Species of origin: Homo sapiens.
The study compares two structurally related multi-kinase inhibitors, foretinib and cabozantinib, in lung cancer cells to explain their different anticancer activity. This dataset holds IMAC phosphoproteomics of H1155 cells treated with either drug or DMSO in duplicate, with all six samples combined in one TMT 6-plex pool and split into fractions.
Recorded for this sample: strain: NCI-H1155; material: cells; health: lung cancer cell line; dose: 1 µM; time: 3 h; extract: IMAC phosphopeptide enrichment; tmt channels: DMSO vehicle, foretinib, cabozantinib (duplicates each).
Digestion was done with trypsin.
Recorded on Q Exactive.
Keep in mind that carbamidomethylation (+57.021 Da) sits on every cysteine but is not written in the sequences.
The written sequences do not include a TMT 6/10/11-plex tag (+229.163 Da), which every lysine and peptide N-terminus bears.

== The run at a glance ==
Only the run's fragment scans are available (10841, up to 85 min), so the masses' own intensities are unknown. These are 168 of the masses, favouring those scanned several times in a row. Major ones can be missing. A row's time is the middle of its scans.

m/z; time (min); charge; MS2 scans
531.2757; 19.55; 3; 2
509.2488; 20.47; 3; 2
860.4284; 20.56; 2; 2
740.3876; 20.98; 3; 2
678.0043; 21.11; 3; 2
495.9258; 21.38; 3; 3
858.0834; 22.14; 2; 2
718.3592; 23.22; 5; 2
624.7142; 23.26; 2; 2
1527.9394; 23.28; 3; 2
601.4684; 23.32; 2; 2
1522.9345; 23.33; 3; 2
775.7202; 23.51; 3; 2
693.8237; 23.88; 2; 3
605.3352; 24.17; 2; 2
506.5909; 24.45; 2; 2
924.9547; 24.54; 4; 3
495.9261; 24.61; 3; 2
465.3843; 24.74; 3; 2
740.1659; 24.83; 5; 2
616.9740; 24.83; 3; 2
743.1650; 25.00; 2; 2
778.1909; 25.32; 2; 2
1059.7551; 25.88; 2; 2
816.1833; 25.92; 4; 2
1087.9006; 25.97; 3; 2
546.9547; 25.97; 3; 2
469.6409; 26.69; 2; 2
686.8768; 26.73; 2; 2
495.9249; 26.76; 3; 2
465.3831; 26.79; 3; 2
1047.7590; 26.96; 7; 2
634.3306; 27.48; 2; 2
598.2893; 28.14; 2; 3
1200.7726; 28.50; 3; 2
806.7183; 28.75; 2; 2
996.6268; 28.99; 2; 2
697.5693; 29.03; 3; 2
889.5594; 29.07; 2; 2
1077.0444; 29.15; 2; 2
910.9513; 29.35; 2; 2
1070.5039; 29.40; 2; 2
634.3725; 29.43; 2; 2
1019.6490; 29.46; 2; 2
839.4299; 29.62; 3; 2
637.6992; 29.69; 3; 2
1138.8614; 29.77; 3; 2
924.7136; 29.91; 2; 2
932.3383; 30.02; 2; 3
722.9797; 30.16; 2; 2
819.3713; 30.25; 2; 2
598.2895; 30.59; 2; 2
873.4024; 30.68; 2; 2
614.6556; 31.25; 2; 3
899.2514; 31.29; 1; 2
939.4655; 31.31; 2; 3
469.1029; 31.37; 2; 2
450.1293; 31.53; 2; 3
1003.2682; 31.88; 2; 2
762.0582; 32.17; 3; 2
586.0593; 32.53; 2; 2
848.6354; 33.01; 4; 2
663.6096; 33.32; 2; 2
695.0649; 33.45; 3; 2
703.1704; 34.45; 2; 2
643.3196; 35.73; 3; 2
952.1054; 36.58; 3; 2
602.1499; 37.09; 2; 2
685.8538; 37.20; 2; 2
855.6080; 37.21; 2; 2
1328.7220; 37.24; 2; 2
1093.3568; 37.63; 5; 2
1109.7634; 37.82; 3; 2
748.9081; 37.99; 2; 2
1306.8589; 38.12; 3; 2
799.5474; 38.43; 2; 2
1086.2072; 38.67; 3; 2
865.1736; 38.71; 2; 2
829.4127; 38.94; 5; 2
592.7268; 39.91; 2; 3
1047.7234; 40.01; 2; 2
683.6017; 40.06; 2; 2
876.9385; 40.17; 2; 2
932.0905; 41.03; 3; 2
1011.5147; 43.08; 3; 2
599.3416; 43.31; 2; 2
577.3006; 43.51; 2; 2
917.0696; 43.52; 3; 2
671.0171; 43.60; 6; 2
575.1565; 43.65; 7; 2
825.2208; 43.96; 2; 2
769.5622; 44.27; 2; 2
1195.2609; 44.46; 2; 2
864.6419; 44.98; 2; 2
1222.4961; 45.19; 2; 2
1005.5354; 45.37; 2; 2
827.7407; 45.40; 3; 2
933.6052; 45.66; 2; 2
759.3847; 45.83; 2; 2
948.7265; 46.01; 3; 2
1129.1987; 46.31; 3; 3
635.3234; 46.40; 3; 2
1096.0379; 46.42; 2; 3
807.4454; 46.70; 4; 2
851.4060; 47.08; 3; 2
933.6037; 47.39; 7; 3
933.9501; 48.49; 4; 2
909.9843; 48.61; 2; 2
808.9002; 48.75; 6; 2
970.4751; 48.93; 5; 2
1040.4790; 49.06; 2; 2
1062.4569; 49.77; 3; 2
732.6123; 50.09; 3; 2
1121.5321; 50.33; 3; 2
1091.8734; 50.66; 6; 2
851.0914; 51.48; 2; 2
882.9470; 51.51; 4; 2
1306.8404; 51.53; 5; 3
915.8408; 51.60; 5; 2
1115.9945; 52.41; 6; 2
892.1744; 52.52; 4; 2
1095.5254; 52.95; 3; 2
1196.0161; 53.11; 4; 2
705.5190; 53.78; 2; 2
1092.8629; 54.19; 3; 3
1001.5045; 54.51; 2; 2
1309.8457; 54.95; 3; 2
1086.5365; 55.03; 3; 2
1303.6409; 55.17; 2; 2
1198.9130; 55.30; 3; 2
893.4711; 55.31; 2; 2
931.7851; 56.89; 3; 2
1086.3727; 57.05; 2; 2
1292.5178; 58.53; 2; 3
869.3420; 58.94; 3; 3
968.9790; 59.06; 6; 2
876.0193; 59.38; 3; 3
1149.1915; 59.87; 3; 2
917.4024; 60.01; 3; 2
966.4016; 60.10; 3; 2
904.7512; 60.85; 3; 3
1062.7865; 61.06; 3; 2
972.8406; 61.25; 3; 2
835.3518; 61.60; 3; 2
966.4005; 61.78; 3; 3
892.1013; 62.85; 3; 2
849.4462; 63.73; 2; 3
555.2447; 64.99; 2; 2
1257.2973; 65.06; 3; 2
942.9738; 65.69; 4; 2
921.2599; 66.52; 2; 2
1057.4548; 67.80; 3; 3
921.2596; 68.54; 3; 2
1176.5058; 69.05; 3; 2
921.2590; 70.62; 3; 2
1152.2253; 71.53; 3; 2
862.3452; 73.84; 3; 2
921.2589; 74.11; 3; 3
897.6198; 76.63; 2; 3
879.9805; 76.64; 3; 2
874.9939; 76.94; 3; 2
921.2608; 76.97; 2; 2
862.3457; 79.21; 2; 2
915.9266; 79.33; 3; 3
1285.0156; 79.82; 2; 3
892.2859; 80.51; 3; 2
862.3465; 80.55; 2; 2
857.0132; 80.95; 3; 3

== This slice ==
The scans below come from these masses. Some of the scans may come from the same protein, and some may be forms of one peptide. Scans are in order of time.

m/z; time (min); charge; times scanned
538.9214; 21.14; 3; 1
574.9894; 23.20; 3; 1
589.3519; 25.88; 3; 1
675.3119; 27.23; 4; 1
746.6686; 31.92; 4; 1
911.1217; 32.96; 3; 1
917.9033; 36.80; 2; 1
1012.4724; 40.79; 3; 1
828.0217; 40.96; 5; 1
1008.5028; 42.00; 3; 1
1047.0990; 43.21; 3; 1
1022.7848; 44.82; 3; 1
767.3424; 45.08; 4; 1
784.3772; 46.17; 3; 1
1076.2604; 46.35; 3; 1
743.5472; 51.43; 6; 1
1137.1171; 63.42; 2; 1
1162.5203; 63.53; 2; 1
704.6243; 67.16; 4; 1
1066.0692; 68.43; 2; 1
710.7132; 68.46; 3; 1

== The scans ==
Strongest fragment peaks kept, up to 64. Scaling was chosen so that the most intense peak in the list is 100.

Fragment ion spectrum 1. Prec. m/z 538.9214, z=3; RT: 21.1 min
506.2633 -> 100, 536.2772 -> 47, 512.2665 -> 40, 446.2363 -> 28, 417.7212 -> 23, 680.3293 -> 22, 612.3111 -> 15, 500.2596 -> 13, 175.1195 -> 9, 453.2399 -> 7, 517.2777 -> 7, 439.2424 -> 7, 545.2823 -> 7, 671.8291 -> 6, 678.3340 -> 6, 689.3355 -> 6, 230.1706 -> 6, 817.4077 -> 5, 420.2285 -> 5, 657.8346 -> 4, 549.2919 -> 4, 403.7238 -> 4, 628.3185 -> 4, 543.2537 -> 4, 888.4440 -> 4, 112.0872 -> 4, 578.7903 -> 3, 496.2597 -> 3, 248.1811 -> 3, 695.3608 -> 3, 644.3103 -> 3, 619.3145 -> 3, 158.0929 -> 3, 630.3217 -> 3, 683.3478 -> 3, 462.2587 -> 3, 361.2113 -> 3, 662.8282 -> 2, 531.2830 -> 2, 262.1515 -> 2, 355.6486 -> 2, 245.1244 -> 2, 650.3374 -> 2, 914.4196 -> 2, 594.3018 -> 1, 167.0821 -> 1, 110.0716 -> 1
Possible sequences:
1. MTSERAPS(ph)PSSR (confidence 0.99)
From: Serine/arginine repetitive matrix protein 2 (SRRM2, Q9UQ35)
Fragment ions: {"506.2633": "precursor-H3PO4+++", "536.2772": "b8-H3PO4++", "446.2363": "y4", "417.7212": "b5++", "612.3111": "y6-H3PO4", "175.1195": "y1", "453.2399": "b6++", "671.8291": "b11-H3PO4++", "678.3340": "b4", "230.1706": "whole tag", "817.4077": "b5-NH3", "420.2285": "y8-H3PO4++", "549.2919": "b3", "628.3185": "b10-H3PO4++", "888.4440": "b6-NH3", "112.0872": "R-NH3 immonium", "578.7903": "y11-H3PO4++", "158.0929": "y1-NH3", "683.3478": "y7-H3PO4", "462.2587": "b2", "361.2113": "b1", "531.2830": "b3-H2O", "262.1515": "y2", "355.6486": "y6++", "245.1244": "y2-NH3", "650.3374": "a4"}

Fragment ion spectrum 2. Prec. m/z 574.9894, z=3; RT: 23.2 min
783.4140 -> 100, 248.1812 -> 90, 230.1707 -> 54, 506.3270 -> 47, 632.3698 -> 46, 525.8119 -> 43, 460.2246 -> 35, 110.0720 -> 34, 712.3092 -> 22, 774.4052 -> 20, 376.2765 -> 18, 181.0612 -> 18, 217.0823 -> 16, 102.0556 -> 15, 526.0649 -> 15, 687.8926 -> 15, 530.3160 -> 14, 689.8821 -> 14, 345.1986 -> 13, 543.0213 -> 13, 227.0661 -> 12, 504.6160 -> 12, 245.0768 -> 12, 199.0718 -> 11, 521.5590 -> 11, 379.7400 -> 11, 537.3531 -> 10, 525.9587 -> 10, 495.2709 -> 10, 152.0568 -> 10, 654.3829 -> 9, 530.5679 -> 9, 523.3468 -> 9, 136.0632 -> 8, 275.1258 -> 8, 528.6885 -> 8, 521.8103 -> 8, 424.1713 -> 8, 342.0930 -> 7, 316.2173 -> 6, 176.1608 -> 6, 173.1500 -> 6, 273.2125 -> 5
Possible sequences:
1. DDHDKMFK (confidence 0.99)
From: Proteasome subunit beta type-2 (PSMB2, P49721)
Fragment ions: {"230.1707": "whole tag", "506.3270": "y4++", "632.3698": "y6++", "460.2246": "b2", "110.0720": "H immonium", "712.3092": "b4", "376.2765": "y1", "689.8821": "y7++", "345.1986": "b1", "654.3829": "y3", "523.3468": "y2"}

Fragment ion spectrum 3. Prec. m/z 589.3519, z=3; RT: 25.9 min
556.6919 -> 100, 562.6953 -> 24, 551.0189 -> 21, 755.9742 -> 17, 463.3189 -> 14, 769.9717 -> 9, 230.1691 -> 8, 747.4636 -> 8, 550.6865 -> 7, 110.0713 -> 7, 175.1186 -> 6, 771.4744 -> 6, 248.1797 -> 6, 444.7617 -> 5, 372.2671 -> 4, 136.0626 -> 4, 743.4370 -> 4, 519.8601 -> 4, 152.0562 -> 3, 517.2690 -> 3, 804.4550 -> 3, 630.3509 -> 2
Possible sequences:
1. KRLS(ph)IIGPTSR (confidence 0.99)
From: Mitogen-activated protein kinase kinase kinase 2 (MAP3K2, Q9Y2U5)
Fragment ions: {"556.6919": "precursor-H3PO4+++", "463.3189": "b4-H3PO4++", "230.1691": "whole tag", "175.1186": "y1", "372.2671": "b2++", "743.4370": "y7", "519.8601": "b5-H3PO4++", "517.2690": "y5", "630.3509": "y6"}

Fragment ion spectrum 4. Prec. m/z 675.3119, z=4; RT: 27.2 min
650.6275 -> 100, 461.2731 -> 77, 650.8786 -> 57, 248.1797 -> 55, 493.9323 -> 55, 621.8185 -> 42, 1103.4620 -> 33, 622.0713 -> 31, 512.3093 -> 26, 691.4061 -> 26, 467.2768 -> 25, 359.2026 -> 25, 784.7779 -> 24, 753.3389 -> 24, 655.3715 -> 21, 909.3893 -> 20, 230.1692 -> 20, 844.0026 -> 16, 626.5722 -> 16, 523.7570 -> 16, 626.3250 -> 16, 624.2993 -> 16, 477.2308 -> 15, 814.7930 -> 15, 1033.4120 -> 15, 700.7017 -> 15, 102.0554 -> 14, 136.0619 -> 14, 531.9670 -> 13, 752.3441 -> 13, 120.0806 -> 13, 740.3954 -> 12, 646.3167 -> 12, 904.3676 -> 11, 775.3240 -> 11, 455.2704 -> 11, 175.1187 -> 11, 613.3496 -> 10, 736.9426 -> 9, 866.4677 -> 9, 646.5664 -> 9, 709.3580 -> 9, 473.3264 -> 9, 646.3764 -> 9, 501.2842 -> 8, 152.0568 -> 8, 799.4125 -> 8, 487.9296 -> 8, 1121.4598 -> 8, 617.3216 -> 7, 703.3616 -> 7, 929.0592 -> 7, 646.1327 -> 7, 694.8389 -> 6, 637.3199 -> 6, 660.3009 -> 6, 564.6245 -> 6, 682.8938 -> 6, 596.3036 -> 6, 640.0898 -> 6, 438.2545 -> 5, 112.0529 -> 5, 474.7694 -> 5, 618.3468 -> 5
Possible sequences:
1. SCFESS(ph)PDPELKSRT(ph)PSR (confidence 0.35)
2. SCFESS(ph)PDPELKS(ph)RTPSR (confidence 0.25)
3. SCFES(ph)SPDPELKSRT(ph)PSR (confidence 0.15)
4. SCFES(ph)SPDPELKS(ph)RTPSR (confidence 0.10)
Localization is not certain.
From: Serine/arginine repetitive matrix protein 2 (SRRM2, Q9UQ35)
Fragment ions, assuming the first: {"493.9323": "y10+++", "691.4061": "y10-H3PO4++", "359.2026": "y3", "753.3389": "b4", "909.3893": "b6-H3PO4", "230.1692": "whole tag", "624.2993": "b3", "477.2308": "b2", "102.0554": "E immonium", "120.0806": "F immonium", "740.3954": "y10++", "175.1187": "y1", "564.6245": "y12+++", "596.3036": "a3", "618.3468": "y8-H2O++"}

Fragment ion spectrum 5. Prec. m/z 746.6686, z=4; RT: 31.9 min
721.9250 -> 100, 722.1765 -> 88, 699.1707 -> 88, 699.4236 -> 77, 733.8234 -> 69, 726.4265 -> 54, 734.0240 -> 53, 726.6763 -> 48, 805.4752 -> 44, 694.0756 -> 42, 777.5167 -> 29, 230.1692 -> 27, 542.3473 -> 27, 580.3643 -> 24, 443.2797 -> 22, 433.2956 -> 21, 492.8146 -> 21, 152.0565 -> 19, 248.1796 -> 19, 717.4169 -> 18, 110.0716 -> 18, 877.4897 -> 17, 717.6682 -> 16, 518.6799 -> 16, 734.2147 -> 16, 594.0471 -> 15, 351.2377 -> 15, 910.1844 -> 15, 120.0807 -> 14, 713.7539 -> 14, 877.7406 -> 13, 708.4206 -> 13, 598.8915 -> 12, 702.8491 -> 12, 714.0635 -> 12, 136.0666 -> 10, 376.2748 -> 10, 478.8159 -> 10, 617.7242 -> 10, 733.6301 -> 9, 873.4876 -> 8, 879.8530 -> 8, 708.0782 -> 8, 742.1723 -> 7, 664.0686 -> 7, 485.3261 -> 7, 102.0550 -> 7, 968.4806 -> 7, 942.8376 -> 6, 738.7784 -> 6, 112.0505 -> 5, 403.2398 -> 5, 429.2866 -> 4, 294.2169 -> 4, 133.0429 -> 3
Possible sequences:
1. KNPSVVIKPEACS(ph)PQFGK with an M+1 precursor (confidence 0.99)
From: ATR-interacting protein (ATRIP, Q8WXE1)
Fragment ions: {"721.9250": "precursor-H3PO4++++", "722.1765": "precursor-H3PO4++++ iso1", "805.4752": "y5", "777.5167": "b8++", "230.1692": "whole tag", "542.3473": "b6++", "580.3643": "y3", "443.2797": "b4++", "433.2956": "y2", "492.8146": "b5++", "518.6799": "b8+++", "594.0471": "b10+++", "351.2377": "b2++", "120.0807": "F immonium", "708.4206": "y4", "598.8915": "b7++", "376.2748": "y1", "617.7242": "b11+++", "102.0550": "E immonium", "403.2398": "y5++", "294.2169": "b1++", "133.0429": "C(cam) immonium"}

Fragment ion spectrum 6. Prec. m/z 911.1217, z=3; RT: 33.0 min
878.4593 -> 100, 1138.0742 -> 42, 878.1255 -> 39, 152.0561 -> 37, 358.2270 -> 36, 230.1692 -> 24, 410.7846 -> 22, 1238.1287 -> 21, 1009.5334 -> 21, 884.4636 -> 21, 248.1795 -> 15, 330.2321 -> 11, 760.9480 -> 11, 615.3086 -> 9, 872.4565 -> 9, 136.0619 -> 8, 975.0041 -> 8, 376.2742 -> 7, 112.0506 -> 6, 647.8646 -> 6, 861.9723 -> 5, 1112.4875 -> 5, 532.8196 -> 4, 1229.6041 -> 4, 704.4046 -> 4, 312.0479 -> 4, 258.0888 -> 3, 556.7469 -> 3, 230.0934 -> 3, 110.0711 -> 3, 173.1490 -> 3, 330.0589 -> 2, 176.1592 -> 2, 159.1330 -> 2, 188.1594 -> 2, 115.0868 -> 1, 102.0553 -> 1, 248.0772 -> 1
Possible sequences:
1. QPCPS(ph)ESDIITEEDKSK with an M+1 precursor (confidence 0.80)
2. QPCPSES(ph)DIITEEDKSK with an M+1 precursor (confidence 0.15)
Localization is not certain.
From: PC4 and SFRS1-interacting protein (PSIP1, O75475)
Fragment ions, assuming the first: {"878.4593": "precursor-H3PO4+++ iso1", "1138.0742": "y16-H3PO4++", "878.1255": "precursor-H3PO4+++", "358.2270": "b1", "230.1692": "whole tag", "410.7846": "y3++", "1009.5334": "y14-H3PO4++", "330.2321": "a1", "760.9480": "y9++", "615.3086": "b3", "376.2742": "y1", "647.8646": "y7++", "861.9723": "y11++", "1112.4875": "b8-H3PO4", "532.8196": "y5++", "704.4046": "y8++", "258.0888": "internal-PC", "230.0934": "internal-PC-CO", "102.0553": "E immonium"}

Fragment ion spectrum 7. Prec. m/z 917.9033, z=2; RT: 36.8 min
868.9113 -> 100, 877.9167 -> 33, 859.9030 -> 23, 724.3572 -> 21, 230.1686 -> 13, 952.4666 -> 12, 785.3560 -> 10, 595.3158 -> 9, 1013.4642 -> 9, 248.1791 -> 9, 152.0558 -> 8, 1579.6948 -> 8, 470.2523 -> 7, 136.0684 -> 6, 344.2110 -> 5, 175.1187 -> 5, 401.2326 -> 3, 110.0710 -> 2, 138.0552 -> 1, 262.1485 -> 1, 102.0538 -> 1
Possible sequences:
1. NGS(ph)EADIDEGLYSR (confidence 0.99)
From: Ubiquitin-like modifier-activating enzyme 1 (UBA1, P22314)
Fragment ions: {"868.9113": "precursor-H3PO4++", "724.3572": "y6", "230.1686": "whole tag", "952.4666": "y8", "785.3560": "b6-H3PO4", "595.3158": "y5", "1013.4642": "b8-H3PO4", "470.2523": "b3-H3PO4", "344.2110": "b1", "175.1187": "y1", "401.2326": "b2", "262.1485": "y2", "102.0538": "E immonium"}

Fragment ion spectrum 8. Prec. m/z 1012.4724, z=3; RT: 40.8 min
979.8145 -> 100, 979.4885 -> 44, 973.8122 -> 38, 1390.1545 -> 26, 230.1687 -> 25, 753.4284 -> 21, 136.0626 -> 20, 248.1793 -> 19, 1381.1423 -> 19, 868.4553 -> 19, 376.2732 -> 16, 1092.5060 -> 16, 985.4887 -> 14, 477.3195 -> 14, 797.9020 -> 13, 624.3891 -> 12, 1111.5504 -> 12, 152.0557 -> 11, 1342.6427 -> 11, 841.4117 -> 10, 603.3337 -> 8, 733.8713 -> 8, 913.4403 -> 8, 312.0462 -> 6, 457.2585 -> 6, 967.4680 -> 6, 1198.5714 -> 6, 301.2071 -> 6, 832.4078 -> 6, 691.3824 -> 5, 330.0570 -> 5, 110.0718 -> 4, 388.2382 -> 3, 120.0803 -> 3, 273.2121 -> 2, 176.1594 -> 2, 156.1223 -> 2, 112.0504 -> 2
Possible sequences:
1. ASS(ph)KGGGGYTCQSGSGWDEFTK with an M+1 precursor (confidence 0.95)
From: Desmoplakin (DSP, P15924)
Fragment ions: {"979.8145": "precursor-H3PO4+++ iso1", "979.4885": "precursor-H3PO4+++", "230.1687": "whole tag", "753.4284": "y4", "868.4553": "y5", "376.2732": "y1", "1092.5060": "b18-H3PO4++", "477.3195": "y2", "797.9020": "b12-H3PO4++", "624.3891": "y3", "1111.5504": "y7", "1342.6427": "y10", "841.4117": "b13-H3PO4++", "603.3337": "b9-H3PO4++", "733.8713": "b11-H3PO4++", "913.4403": "b15-H3PO4++", "457.2585": "b3-H3PO4", "1198.5714": "y8", "301.2071": "b1", "388.2382": "b2", "120.0803": "F immonium", "273.2121": "a1"}

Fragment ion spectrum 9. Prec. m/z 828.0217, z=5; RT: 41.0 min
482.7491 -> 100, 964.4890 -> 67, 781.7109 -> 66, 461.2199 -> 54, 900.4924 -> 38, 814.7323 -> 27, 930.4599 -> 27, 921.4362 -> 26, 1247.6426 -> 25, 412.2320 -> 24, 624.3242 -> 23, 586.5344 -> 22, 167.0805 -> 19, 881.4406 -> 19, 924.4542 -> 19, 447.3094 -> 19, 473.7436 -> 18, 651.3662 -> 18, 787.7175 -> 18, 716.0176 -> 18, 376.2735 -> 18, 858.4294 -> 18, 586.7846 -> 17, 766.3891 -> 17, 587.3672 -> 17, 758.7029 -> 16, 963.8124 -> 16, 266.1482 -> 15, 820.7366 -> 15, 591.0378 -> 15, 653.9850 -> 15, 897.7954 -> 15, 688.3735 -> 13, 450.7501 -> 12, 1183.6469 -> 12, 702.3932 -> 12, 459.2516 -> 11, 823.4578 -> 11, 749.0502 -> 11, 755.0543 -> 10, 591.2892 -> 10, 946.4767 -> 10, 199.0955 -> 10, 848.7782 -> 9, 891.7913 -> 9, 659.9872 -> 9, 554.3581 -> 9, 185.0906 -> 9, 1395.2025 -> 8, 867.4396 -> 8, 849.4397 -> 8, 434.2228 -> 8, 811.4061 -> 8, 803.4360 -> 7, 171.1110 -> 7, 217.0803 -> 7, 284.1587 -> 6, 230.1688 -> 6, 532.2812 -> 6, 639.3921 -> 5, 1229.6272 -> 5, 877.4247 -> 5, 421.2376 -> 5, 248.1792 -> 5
Possible sequences:
1. RVS(ph)GPDPKPGSNCSPAQSVLSEVPSVPTN(deam)GM(ox)AK with an M+1 precursor (confidence 0.90)
From: Ubiquitin-like modifier-activating enzyme 1 (UBA1, P22314)
Fragment ions: {"482.7491": "y7++", "964.4890": "y7", "461.2199": "b6++", "900.4924": "y7-CH4SO", "930.4599": "b22+++", "921.4362": "b6", "1247.6426": "y10", "412.2320": "b6-H3PO4++", "624.3242": "y10++", "167.0805": "internal-SP-H2O", "447.3094": "y2", "473.7436": "y7-H2O++", "651.3662": "y4", "787.7175": "b18+++", "716.0176": "b16+++", "376.2735": "y1", "858.4294": "b20+++", "766.3891": "y5", "587.3672": "y4-CH4SO", "758.7029": "b17+++", "266.1482": "internal-VPS-H2O", "820.7366": "b19+++", "688.3735": "b8++", "450.7501": "y7-CH4SO++", "1183.6469": "y10-CH4SO", "702.3932": "y5-CH4SO", "459.2516": "b8+++", "823.4578": "b6-H3PO4", "946.4767": "y7-H2O", "659.9872": "b14+++", "554.3581": "b3-H3PO4", "185.0906": "internal-SP", "867.4396": "y6", "434.2228": "y6++", "803.4360": "y6-CH4SO", "217.0803": "internal-SE", "284.1587": "internal-VPS", "230.1688": "whole tag", "532.2812": "y8++", "639.3921": "b8-H3PO4++", "1229.6272": "y10-H2O"}

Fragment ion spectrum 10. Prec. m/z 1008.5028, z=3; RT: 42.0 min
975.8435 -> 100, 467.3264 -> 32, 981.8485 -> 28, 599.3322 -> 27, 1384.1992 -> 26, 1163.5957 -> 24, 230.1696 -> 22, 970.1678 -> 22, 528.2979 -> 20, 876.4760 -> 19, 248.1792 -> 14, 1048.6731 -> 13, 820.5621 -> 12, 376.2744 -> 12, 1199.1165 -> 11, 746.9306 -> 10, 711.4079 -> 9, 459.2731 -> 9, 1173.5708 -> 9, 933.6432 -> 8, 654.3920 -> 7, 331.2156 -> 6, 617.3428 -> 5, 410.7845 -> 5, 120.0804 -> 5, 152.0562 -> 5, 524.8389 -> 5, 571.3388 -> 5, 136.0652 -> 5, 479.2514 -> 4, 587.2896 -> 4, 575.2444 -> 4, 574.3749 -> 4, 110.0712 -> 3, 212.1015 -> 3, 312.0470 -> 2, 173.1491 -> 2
Possible sequences:
1. TQS(ph)APNFTDMQANCVDISKK with an M+1 precursor (confidence 0.95)
From: Oxysterol-binding protein-related protein 6 (OSBPL6, Q9BZF3)
Fragment ions: {"467.3264": "y4++", "599.3322": "b4-H3PO4", "1163.5957": "y16++", "230.1696": "whole tag", "528.2979": "b3-H3PO4", "876.4760": "y11++", "1048.6731": "y5", "820.5621": "y3", "376.2744": "y1", "1199.1165": "y17++", "746.9306": "y9++", "711.4079": "y8++", "459.2731": "b2", "1173.5708": "b9-H3PO4", "933.6432": "y4", "654.3920": "y7++", "331.2156": "b1", "410.7845": "y3++", "120.0804": "F immonium", "524.8389": "y5++", "575.2444": "internal-PNFTD", "574.3749": "y6++", "212.1015": "internal-PN"}

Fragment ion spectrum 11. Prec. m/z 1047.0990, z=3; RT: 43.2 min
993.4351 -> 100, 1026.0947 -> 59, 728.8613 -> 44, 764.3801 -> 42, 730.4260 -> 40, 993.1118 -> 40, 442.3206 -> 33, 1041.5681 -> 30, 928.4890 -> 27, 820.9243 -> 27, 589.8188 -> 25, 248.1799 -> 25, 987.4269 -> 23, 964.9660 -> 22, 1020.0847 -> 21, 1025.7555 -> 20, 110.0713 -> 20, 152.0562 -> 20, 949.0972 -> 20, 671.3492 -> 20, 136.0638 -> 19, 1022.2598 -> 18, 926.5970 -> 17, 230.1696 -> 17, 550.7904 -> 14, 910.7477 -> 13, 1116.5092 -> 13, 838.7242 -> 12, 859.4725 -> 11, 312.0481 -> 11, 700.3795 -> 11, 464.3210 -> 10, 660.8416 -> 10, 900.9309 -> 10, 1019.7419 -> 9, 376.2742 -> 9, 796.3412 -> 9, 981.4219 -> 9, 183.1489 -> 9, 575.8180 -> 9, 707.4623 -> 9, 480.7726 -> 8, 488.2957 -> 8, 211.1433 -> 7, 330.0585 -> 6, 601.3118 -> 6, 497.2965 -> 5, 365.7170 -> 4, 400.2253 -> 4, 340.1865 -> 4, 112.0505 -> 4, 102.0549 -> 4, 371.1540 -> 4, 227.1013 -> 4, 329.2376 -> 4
Possible sequences:
1. ENQVVELHYDAICQY(ph)M(ox)GPSDTDDD (confidence 0.45)
2. ENQVVELHYDAICQYM(ox)GPS(ph)DTDDD (confidence 0.25)
3. ENQVVELHYDAICQYM(ox)GPSDT(ph)DDD (confidence 0.15)
Localization is not certain.
From: G-patch domain and KOW motifs-containing protein (GPKOW, Q92917)
Fragment ions, assuming the first: {"1026.0947": "precursor-CH4SO+++ iso1", "728.8613": "b10++", "764.3801": "b11++", "1041.5681": "b7", "928.4890": "b6", "820.9243": "b12++", "589.8188": "b8++", "964.9660": "b14++", "1025.7555": "precursor-CH4SO+++", "110.0713": "H immonium", "671.3492": "b9++", "230.1696": "whole tag", "700.3795": "b4", "900.9309": "b13++", "601.3118": "b3", "102.0549": "E immonium"}

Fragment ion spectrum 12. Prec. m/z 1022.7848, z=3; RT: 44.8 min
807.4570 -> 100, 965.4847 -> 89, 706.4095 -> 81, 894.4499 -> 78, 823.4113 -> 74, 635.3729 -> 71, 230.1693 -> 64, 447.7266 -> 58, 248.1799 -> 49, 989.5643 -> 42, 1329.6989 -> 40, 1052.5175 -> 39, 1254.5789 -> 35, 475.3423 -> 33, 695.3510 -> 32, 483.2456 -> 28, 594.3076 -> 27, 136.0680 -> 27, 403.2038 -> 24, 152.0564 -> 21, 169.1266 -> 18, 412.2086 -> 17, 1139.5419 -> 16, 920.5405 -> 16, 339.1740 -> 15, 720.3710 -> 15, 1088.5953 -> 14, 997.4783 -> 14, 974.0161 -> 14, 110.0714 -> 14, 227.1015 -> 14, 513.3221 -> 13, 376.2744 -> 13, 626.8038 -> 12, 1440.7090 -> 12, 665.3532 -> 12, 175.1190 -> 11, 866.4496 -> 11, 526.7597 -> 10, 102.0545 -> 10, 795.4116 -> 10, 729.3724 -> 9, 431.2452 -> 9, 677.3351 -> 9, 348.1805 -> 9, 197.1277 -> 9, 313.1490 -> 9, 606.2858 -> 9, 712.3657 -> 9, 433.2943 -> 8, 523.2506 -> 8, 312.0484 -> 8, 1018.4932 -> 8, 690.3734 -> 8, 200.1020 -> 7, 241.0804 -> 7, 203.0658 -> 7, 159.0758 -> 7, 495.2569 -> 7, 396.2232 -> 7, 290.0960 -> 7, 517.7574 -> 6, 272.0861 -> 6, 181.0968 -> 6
Possible sequences:
1. GGSYTQAASSDSAQGS(ph)DVS(ph)LTACKV with an M+1 precursor (confidence 0.75)
2. GGSYTQAASSDS(ph)AQGSDVS(ph)LTACKV with an M+1 precursor (confidence 0.20)
Localization is not certain.
From: HLA class I histocompatibility antigen, A alpha chain (HLA-A, P04439)
Fragment ions, assuming the first: {"807.4570": "y5", "965.4847": "b8", "706.4095": "y4", "894.4499": "b7", "823.4113": "b6", "635.3729": "y3", "230.1693": "whole tag", "989.5643": "y7-H3PO4", "1052.5175": "b9", "1254.5789": "b11", "475.3423": "y2", "695.3510": "b5", "594.3076": "b4", "1139.5419": "b10", "920.5405": "y6", "866.4496": "a7", "795.4116": "a6", "431.2452": "b3", "690.3734": "internal-TACK", "200.1020": "internal-QA", "203.0658": "internal-SD", "159.0758": "internal-AS", "290.0960": "internal-SSD", "272.0861": "internal-SSD-H2O"}

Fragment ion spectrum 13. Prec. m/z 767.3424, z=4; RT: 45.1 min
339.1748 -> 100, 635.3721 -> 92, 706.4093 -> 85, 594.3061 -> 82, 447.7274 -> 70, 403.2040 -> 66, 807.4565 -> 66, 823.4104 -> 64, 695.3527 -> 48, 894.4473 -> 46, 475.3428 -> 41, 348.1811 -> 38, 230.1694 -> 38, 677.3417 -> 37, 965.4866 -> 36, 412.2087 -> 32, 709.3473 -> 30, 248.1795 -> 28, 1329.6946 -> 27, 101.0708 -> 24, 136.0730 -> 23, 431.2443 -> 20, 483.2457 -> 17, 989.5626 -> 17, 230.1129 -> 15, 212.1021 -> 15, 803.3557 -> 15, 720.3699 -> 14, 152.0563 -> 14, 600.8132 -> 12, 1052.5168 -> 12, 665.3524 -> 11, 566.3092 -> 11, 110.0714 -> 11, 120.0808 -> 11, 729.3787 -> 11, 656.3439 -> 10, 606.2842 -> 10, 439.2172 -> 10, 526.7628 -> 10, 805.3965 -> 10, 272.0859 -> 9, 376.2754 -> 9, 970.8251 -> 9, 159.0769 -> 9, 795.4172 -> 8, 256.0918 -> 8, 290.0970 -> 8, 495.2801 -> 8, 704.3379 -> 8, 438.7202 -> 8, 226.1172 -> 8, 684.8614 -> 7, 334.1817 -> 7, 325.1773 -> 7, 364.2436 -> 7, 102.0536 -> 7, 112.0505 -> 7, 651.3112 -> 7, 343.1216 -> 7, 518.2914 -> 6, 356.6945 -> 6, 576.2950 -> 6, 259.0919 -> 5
Possible sequences:
1. GGSYTQAASSDSAQGS(ph)DVS(ph)LTACKV with an M+1 precursor (confidence 0.30)
2. GGSYTQAASS(ph)DSAQGSDVS(ph)LTACKV with an M+1 precursor (confidence 0.25)
3. GGSYTQAASSDS(ph)AQGSDVS(ph)LTACKV with an M+1 precursor (confidence 0.25)
Localization is not certain.
From: HLA class I histocompatibility antigen, A alpha chain (HLA-A, P04439), if the peptide is right
Fragment ions, assuming the first: {"635.3721": "y3", "706.4093": "y4", "594.3061": "b4", "807.4565": "y5", "823.4104": "b6", "695.3527": "b5", "894.4473": "b7", "475.3428": "y2", "230.1694": "whole tag", "677.3417": "b5-H2O", "965.4866": "b8", "101.0708": "Q immonium", "136.0730": "Y immonium", "431.2443": "b3", "989.5626": "y7-H3PO4", "230.1129": "internal-TQ", "212.1021": "internal-TQ-H2O", "1052.5168": "b9", "566.3092": "a4", "805.3965": "b6-H2O", "272.0859": "internal-SSD-H2O", "159.0769": "internal-AS", "795.4172": "a6", "290.0970": "internal-SSD", "495.2801": "y7-H3PO4++", "518.2914": "internal-CK", "576.2950": "b4-H2O"}

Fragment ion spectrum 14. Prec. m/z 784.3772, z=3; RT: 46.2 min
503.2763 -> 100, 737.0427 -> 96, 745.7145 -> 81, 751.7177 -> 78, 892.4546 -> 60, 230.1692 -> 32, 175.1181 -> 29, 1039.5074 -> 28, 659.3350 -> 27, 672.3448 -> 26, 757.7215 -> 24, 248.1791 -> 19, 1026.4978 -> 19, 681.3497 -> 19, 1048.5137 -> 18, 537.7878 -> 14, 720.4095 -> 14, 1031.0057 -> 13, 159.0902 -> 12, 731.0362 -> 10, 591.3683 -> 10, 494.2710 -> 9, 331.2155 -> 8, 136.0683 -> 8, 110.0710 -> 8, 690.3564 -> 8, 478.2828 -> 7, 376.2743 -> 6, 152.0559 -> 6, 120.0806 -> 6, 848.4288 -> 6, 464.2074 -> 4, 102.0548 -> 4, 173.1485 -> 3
Possible sequences:
1. TFLEGDWTS(ph)PSKSSDR (confidence 0.75)
2. TFLEGDWTSPS(ph)KSSDR (confidence 0.10)
Localization is not certain.
From: Putative RNA-binding protein 15B (RBM15B, Q8NDT2)
Fragment ions, assuming the first: {"503.2763": "y7++", "751.7177": "precursor-H3PO4+++", "892.4546": "b6", "230.1692": "whole tag", "175.1181": "y1", "681.3497": "y10-H3PO4++", "537.7878": "y8-H3PO4++", "720.4095": "b4", "159.0902": "W immonium", "591.3683": "b3", "494.2710": "y7-H2O++", "331.2155": "b1", "478.2828": "b2", "120.0806": "F immonium", "464.2074": "y4", "102.0548": "E immonium"}

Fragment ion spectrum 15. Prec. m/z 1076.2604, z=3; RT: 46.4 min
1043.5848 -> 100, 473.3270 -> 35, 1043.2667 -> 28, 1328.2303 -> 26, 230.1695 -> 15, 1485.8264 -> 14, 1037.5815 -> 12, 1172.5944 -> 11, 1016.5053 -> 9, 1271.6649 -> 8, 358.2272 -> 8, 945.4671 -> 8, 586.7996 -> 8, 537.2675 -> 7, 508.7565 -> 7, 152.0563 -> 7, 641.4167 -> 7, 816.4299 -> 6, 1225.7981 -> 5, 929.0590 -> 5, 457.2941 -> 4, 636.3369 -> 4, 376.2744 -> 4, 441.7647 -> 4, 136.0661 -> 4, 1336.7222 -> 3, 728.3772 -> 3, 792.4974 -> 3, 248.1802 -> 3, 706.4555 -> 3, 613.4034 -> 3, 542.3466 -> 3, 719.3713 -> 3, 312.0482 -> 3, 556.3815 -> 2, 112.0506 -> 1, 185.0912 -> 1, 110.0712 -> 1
Possible sequences:
1. QVETEEAGVVTTATASVNLKVS(ph)PK with an M+1 precursor (confidence 0.99)
From: PC4 and SFRS1-interacting protein (PSIP1, O75475)
Fragment ions: {"473.3270": "y2", "1043.2667": "precursor-H3PO4+++", "1328.2303": "b22-H3PO4++", "230.1695": "whole tag", "1172.5944": "b9", "1016.5053": "b7", "1271.6649": "b10", "358.2272": "b1", "945.4671": "b6", "641.4167": "y4-H3PO4", "816.4299": "b5", "1225.7981": "y7-H3PO4", "929.0590": "y14-H3PO4++", "457.2941": "b2", "376.2744": "y1", "792.4974": "y11-H3PO4++", "706.4555": "y9-H3PO4++", "613.4034": "y7-H3PO4++", "542.3466": "y3-H3PO4", "556.3815": "y6-H3PO4++"}

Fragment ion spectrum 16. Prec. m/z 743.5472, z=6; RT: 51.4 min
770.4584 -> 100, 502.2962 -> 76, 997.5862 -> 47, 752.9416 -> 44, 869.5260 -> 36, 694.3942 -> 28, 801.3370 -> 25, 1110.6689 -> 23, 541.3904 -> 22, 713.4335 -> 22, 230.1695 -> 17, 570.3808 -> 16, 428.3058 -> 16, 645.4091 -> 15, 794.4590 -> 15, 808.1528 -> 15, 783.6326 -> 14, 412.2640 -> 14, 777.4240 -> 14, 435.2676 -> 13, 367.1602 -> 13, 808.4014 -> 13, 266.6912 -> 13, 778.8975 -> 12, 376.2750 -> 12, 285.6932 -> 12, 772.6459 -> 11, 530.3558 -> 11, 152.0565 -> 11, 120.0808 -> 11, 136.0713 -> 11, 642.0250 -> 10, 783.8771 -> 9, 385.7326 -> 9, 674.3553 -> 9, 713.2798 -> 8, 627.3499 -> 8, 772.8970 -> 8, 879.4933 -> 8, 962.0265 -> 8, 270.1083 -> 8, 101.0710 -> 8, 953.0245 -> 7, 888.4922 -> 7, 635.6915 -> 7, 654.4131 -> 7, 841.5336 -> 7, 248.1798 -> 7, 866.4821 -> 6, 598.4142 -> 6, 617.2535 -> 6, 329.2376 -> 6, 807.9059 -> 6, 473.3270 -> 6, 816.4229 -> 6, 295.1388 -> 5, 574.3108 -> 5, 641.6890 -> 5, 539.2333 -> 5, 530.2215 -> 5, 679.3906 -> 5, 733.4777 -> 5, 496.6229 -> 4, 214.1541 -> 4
Possible sequences:
1. VVLGDGVQLPPGDYSTT(ph)PGGTLFSTT(ph)PGGTRIIYDRK with an M+2 precursor (confidence 0.25)
2. VVLGDGVQLPPGDYS(ph)TTPGGTLFSTT(ph)PGGTRIIYDRK with an M+2 precursor (confidence 0.25)
3. VVLGDGVQLPPGDY(ph)STTPGGTLFSTT(ph)PGGTRIIYDRK with an M+2 precursor (confidence 0.10)
4. VVLGDGVQLPPGDYSTTPGGT(ph)LFSTT(ph)PGGTRIIYDRK with an M+2 precursor (confidence 0.10)
Localization is not certain.
From: Eukaryotic translation initiation factor 4E-binding protein 1 (EIF4EBP1, Q13541), if the peptide is right
Fragment ions, assuming the first: {"770.4584": "b6", "502.2962": "y11+++", "997.5862": "b8", "752.9416": "y11++", "869.5260": "b7", "1110.6689": "b9", "541.3904": "b3", "713.4335": "b5", "230.1695": "whole tag", "428.3058": "b2", "794.4590": "y12-H3PO4++", "367.1602": "internal-PPGD", "266.6912": "y2++", "376.2750": "y1", "120.0808": "F immonium", "674.3553": "y15+++", "962.0265": "y15-H3PO4++", "270.1083": "internal-PGD", "101.0710": "Q immonium", "888.4922": "y14-H3PO4++", "841.5336": "a7", "598.4142": "b4", "617.2535": "internal-PPGDYS", "329.2376": "b1", "530.2215": "internal-PPGDY"}

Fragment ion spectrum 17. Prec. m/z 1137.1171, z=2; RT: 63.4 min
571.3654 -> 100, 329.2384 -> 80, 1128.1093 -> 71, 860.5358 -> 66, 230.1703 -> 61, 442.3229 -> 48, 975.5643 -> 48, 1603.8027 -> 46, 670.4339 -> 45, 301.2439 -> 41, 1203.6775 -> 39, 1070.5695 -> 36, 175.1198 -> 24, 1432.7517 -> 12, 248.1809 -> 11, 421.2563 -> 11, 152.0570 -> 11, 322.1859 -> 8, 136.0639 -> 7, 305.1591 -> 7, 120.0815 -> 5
Possible sequences:
1. VIEVGNNDIDDVNIIVFR (confidence 0.99)
From: BOS complex subunit NOMO1 (NOMO1, Q15155) (or a close relative)
Fragment ions: {"571.3654": "b3", "329.2384": "b1", "1128.1093": "precursor-H2O++", "860.5358": "y7", "230.1703": "whole tag", "442.3229": "b2", "975.5643": "y8", "1603.8027": "y14", "670.4339": "b4", "301.2439": "a1", "1203.6775": "y10", "1070.5695": "b8", "175.1198": "y1", "1432.7517": "y12", "421.2563": "y3", "322.1859": "y2", "305.1591": "y2-NH3", "120.0815": "F immonium"}

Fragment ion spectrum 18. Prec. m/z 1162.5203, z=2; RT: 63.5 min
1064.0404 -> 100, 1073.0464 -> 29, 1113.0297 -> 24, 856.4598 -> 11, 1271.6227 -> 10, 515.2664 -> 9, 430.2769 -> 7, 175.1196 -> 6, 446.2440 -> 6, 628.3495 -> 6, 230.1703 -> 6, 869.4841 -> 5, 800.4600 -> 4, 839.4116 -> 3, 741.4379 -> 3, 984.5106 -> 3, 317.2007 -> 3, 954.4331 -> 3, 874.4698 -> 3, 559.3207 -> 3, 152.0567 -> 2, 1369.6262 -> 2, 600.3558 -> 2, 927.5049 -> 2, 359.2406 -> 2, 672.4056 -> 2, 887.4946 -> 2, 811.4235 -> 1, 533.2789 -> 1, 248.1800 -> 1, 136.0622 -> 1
Possible sequences:
1. SES(ph)LIDASEDS(ph)QLEAAIR with an M+1 precursor (confidence 0.65)
2. SES(ph)LIDAS(ph)EDSQLEAAIR with an M+1 precursor (confidence 0.30)
Localization is not certain.
From: UBX domain-containing protein 7 (UBXN7, O94888)
Fragment ions, assuming the first: {"1113.0297": "precursor-H3PO4++", "856.4598": "b6-H3PO4", "1271.6227": "y12-H3PO4", "515.2664": "b3-H3PO4", "430.2769": "y4", "175.1196": "y1", "446.2440": "b2", "628.3495": "b4-H3PO4", "230.1703": "whole tag", "869.4841": "y8-H3PO4", "800.4600": "y7", "839.4116": "b5", "741.4379": "b5-H3PO4", "984.5106": "y9-H3PO4", "317.2007": "b1", "954.4331": "b6", "559.3207": "y5", "927.5049": "b7-H3PO4", "359.2406": "y3", "672.4056": "y6"}

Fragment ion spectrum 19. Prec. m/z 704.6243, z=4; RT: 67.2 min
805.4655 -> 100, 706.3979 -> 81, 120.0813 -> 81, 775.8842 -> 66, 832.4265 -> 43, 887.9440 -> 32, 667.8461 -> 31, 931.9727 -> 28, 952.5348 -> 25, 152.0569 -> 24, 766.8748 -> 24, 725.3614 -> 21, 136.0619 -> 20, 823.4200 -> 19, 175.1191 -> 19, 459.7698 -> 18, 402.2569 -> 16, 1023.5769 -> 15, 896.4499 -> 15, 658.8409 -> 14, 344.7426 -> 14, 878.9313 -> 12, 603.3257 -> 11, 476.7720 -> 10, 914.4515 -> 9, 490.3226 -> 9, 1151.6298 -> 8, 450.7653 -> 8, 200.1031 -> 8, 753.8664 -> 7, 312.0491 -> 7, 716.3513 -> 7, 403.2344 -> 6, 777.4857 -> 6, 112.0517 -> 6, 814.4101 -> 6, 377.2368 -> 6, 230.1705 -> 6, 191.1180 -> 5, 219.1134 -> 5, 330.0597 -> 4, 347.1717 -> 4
Possible sequences:
1. FLSEVFAQLTDEATDDDKRR with an M+1 precursor (confidence 0.99)
From: Serine/threonine-protein phosphatase 4 regulatory subunit 3B (PPP4R3B, Q5MIZ7)
Fragment ions: {"805.4655": "b5", "706.3979": "b4", "120.0813": "F immonium", "775.8842": "y11++", "832.4265": "y12++", "887.9440": "y13-NH3++", "667.8461": "y9++", "931.9727": "y14++", "952.5348": "b6", "766.8748": "y11-H2O++", "725.3614": "y10++", "823.4200": "y12-H2O++", "175.1191": "y1", "459.7698": "y5++", "402.2569": "y4++", "1023.5769": "b7", "896.4499": "y13++", "658.8409": "y9-H2O++", "344.7426": "y3++", "603.3257": "y8++", "490.3226": "b2", "1151.6298": "b8", "450.7653": "y5-H2O++", "200.1031": "internal-AQ", "716.3513": "y10-H2O++", "377.2368": "b1", "230.1705": "whole tag", "191.1180": "internal-FA-CO", "219.1134": "internal-FA", "347.1717": "internal-FAQ"}

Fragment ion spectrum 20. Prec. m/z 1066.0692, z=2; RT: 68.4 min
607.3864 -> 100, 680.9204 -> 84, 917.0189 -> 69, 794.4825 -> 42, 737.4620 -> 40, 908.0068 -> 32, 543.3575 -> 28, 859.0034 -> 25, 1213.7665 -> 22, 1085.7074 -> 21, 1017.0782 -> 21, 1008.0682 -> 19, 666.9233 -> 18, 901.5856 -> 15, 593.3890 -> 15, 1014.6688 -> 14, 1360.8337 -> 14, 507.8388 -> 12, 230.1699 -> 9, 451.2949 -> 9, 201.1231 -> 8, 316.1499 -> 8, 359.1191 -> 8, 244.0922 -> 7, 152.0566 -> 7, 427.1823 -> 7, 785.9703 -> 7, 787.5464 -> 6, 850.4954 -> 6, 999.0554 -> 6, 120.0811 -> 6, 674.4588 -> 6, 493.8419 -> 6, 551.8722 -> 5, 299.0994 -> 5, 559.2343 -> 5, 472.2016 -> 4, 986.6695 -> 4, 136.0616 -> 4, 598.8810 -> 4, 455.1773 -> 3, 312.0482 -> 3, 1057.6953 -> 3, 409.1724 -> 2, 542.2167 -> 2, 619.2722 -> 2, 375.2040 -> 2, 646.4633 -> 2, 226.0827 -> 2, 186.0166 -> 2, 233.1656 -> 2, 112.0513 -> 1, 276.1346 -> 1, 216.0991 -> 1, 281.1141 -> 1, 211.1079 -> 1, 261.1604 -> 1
Possible sequences:
1. SKLNLAQFLNEDLS(ph) with an M+1 precursor (confidence 0.99)
From: Condensin complex subunit 3 (NCAPG, Q9BPX3)
Fragment ions: {"607.3864": "b7++", "680.9204": "b8++", "794.4825": "b10++", "737.4620": "b9++", "908.0068": "b12-NH3++", "859.0034": "b11++", "1213.7665": "b7", "1085.7074": "b6", "901.5856": "b4", "1014.6688": "b5", "1360.8337": "b8", "230.1699": "whole tag", "201.1231": "y2-H3PO4", "316.1499": "y3-H3PO4", "359.1191": "internal-NED", "244.0922": "internal-NE", "785.9703": "b10-NH3++", "787.5464": "b3", "850.4954": "b11-NH3++", "120.0811": "F immonium", "674.4588": "b2", "299.0994": "y2", "559.2343": "y5-H3PO4", "472.2016": "internal-LNED", "986.6695": "a5", "375.2040": "internal-FLN", "646.4633": "a2", "226.0827": "internal-NE-H2O", "186.0166": "y1", "233.1656": "internal-FL-CO", "276.1346": "internal-QF", "216.0991": "internal-NE-CO", "261.1604": "internal-FL"}

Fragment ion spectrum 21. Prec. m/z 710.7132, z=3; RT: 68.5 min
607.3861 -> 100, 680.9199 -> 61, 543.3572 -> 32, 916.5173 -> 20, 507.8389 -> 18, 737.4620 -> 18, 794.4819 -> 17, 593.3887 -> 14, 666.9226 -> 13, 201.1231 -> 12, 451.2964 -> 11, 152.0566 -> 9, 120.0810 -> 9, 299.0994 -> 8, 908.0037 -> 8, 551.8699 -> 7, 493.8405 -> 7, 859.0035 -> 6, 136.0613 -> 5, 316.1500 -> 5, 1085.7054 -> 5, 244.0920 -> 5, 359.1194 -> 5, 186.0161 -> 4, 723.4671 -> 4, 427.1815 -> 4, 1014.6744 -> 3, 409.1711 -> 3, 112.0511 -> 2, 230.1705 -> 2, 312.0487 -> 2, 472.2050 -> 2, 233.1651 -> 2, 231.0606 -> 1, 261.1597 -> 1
Possible sequences:
1. SKLNLAQFLNEDLS(ph) (confidence 0.99)
From: Condensin complex subunit 3 (NCAPG, Q9BPX3)
Fragment ions: {"607.3861": "b7++", "680.9199": "b8++", "543.3572": "b6++", "916.5173": "b12++", "507.8389": "b5++", "737.4620": "b9++", "794.4819": "b10++", "201.1231": "y2-H3PO4", "451.2964": "b4++", "120.0810": "F immonium", "299.0994": "y2", "908.0037": "b12-NH3++", "859.0035": "b11++", "316.1500": "y3-H3PO4", "1085.7054": "b6", "244.0920": "internal-NE", "359.1194": "internal-NED", "186.0161": "y1", "1014.6744": "b5", "230.1705": "whole tag", "472.2050": "internal-LNED", "233.1651": "internal-FL-CO", "261.1597": "internal-FL"}

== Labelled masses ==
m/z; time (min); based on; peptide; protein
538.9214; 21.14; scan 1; MTSERAPS(ph)PSSR; SRRM2
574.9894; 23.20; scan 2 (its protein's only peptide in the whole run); DDHDKMFK; PSMB2 (rests on one peptide)
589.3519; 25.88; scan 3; KRLS(ph)IIGPTSR; MAP3K2
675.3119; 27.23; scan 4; SCFESS(ph)PDPELKSRT(ph)PSR (site uncertain); SRRM2
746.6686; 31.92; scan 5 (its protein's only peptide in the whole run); KNPSVVIKPEACS(ph)PQFGK with an M+1 precursor; ATRIP (rests on one peptide)
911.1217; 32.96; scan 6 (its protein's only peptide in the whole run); QPCPS(ph)ESDIITEEDKSK with an M+1 precursor (site uncertain); PSIP1 (rests on one peptide)
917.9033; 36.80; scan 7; NGS(ph)EADIDEGLYSR; UBA1
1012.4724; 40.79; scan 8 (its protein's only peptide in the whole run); ASS(ph)KGGGGYTCQSGSGWDEFTK with an M+1 precursor; DSP (rests on one peptide)
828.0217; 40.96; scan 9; RVS(ph)GPDPKPGSNCSPAQSVLSEVPSVPTN(deam)GM(ox)AK with an M+1 precursor; UBA1
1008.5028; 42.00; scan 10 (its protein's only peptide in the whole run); TQS(ph)APNFTDMQANCVDISKK with an M+1 precursor; OSBPL6 (rests on one peptide)
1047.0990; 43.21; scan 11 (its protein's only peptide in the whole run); ENQVVELHYDAICQY(ph)M(ox)GPSDTDDD (site uncertain); GPKOW (rests on one peptide)
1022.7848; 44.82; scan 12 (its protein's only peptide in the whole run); GGSYTQAASSDSAQGS(ph)DVS(ph)LTACKV with an M+1 precursor (site uncertain); HLA-A (rests on one peptide)
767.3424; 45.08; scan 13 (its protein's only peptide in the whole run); GGSYTQAASSDSAQGS(ph)DVS(ph)LTACKV with an M+1 precursor (only a guess); HLA-A, if the peptide is right (rests on one peptide)
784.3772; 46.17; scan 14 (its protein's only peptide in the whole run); TFLEGDWTS(ph)PSKSSDR (site uncertain); RBM15B (rests on one peptide)
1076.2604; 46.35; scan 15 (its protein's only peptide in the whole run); QVETEEAGVVTTATASVNLKVS(ph)PK with an M+1 precursor; PSIP1 (rests on one peptide)
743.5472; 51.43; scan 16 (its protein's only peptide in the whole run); VVLGDGVQLPPGDYSTT(ph)PGGTLFSTT(ph)PGGTRIIYDRK with an M+2 precursor (only a guess); EIF4EBP1, if the peptide is right (rests on one peptide)
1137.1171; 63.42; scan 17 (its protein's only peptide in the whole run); VIEVGNNDIDDVNIIVFR; NOMO1 (or a close relative) (rests on one peptide)
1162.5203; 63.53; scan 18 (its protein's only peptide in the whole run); SES(ph)LIDASEDS(ph)QLEAAIR with an M+1 precursor (site uncertain); UBXN7 (rests on one peptide)
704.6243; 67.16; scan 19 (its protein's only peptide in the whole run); FLSEVFAQLTDEATDDDKRR with an M+1 precursor; PPP4R3B (rests on one peptide)
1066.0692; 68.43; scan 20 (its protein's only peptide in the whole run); SKLNLAQFLNEDLS(ph) with an M+1 precursor; NCAPG (rests on one peptide)
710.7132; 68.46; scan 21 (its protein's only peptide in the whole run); SKLNLAQFLNEDLS(ph); NCAPG (rests on one peptide)

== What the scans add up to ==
- Scans 1 and 4: 2 peptides of Serine/arginine repetitive matrix protein 2 (SRRM2, Q9UQ35). These scans cover residues 871-888 and 2419-2430 of its 2752 residues.
- Scans 6 and 15: 2 peptides of PC4 and SFRS1-interacting protein (PSIP1, O75475). These scans cover residues 156-179 and 202-218 of its 530 residues.
- Scans 7 and 9: 2 peptides of Ubiquitin-like modifier-activating enzyme 1 (UBA1, P22314). These scans cover residues 11-57 of its 1058 residues.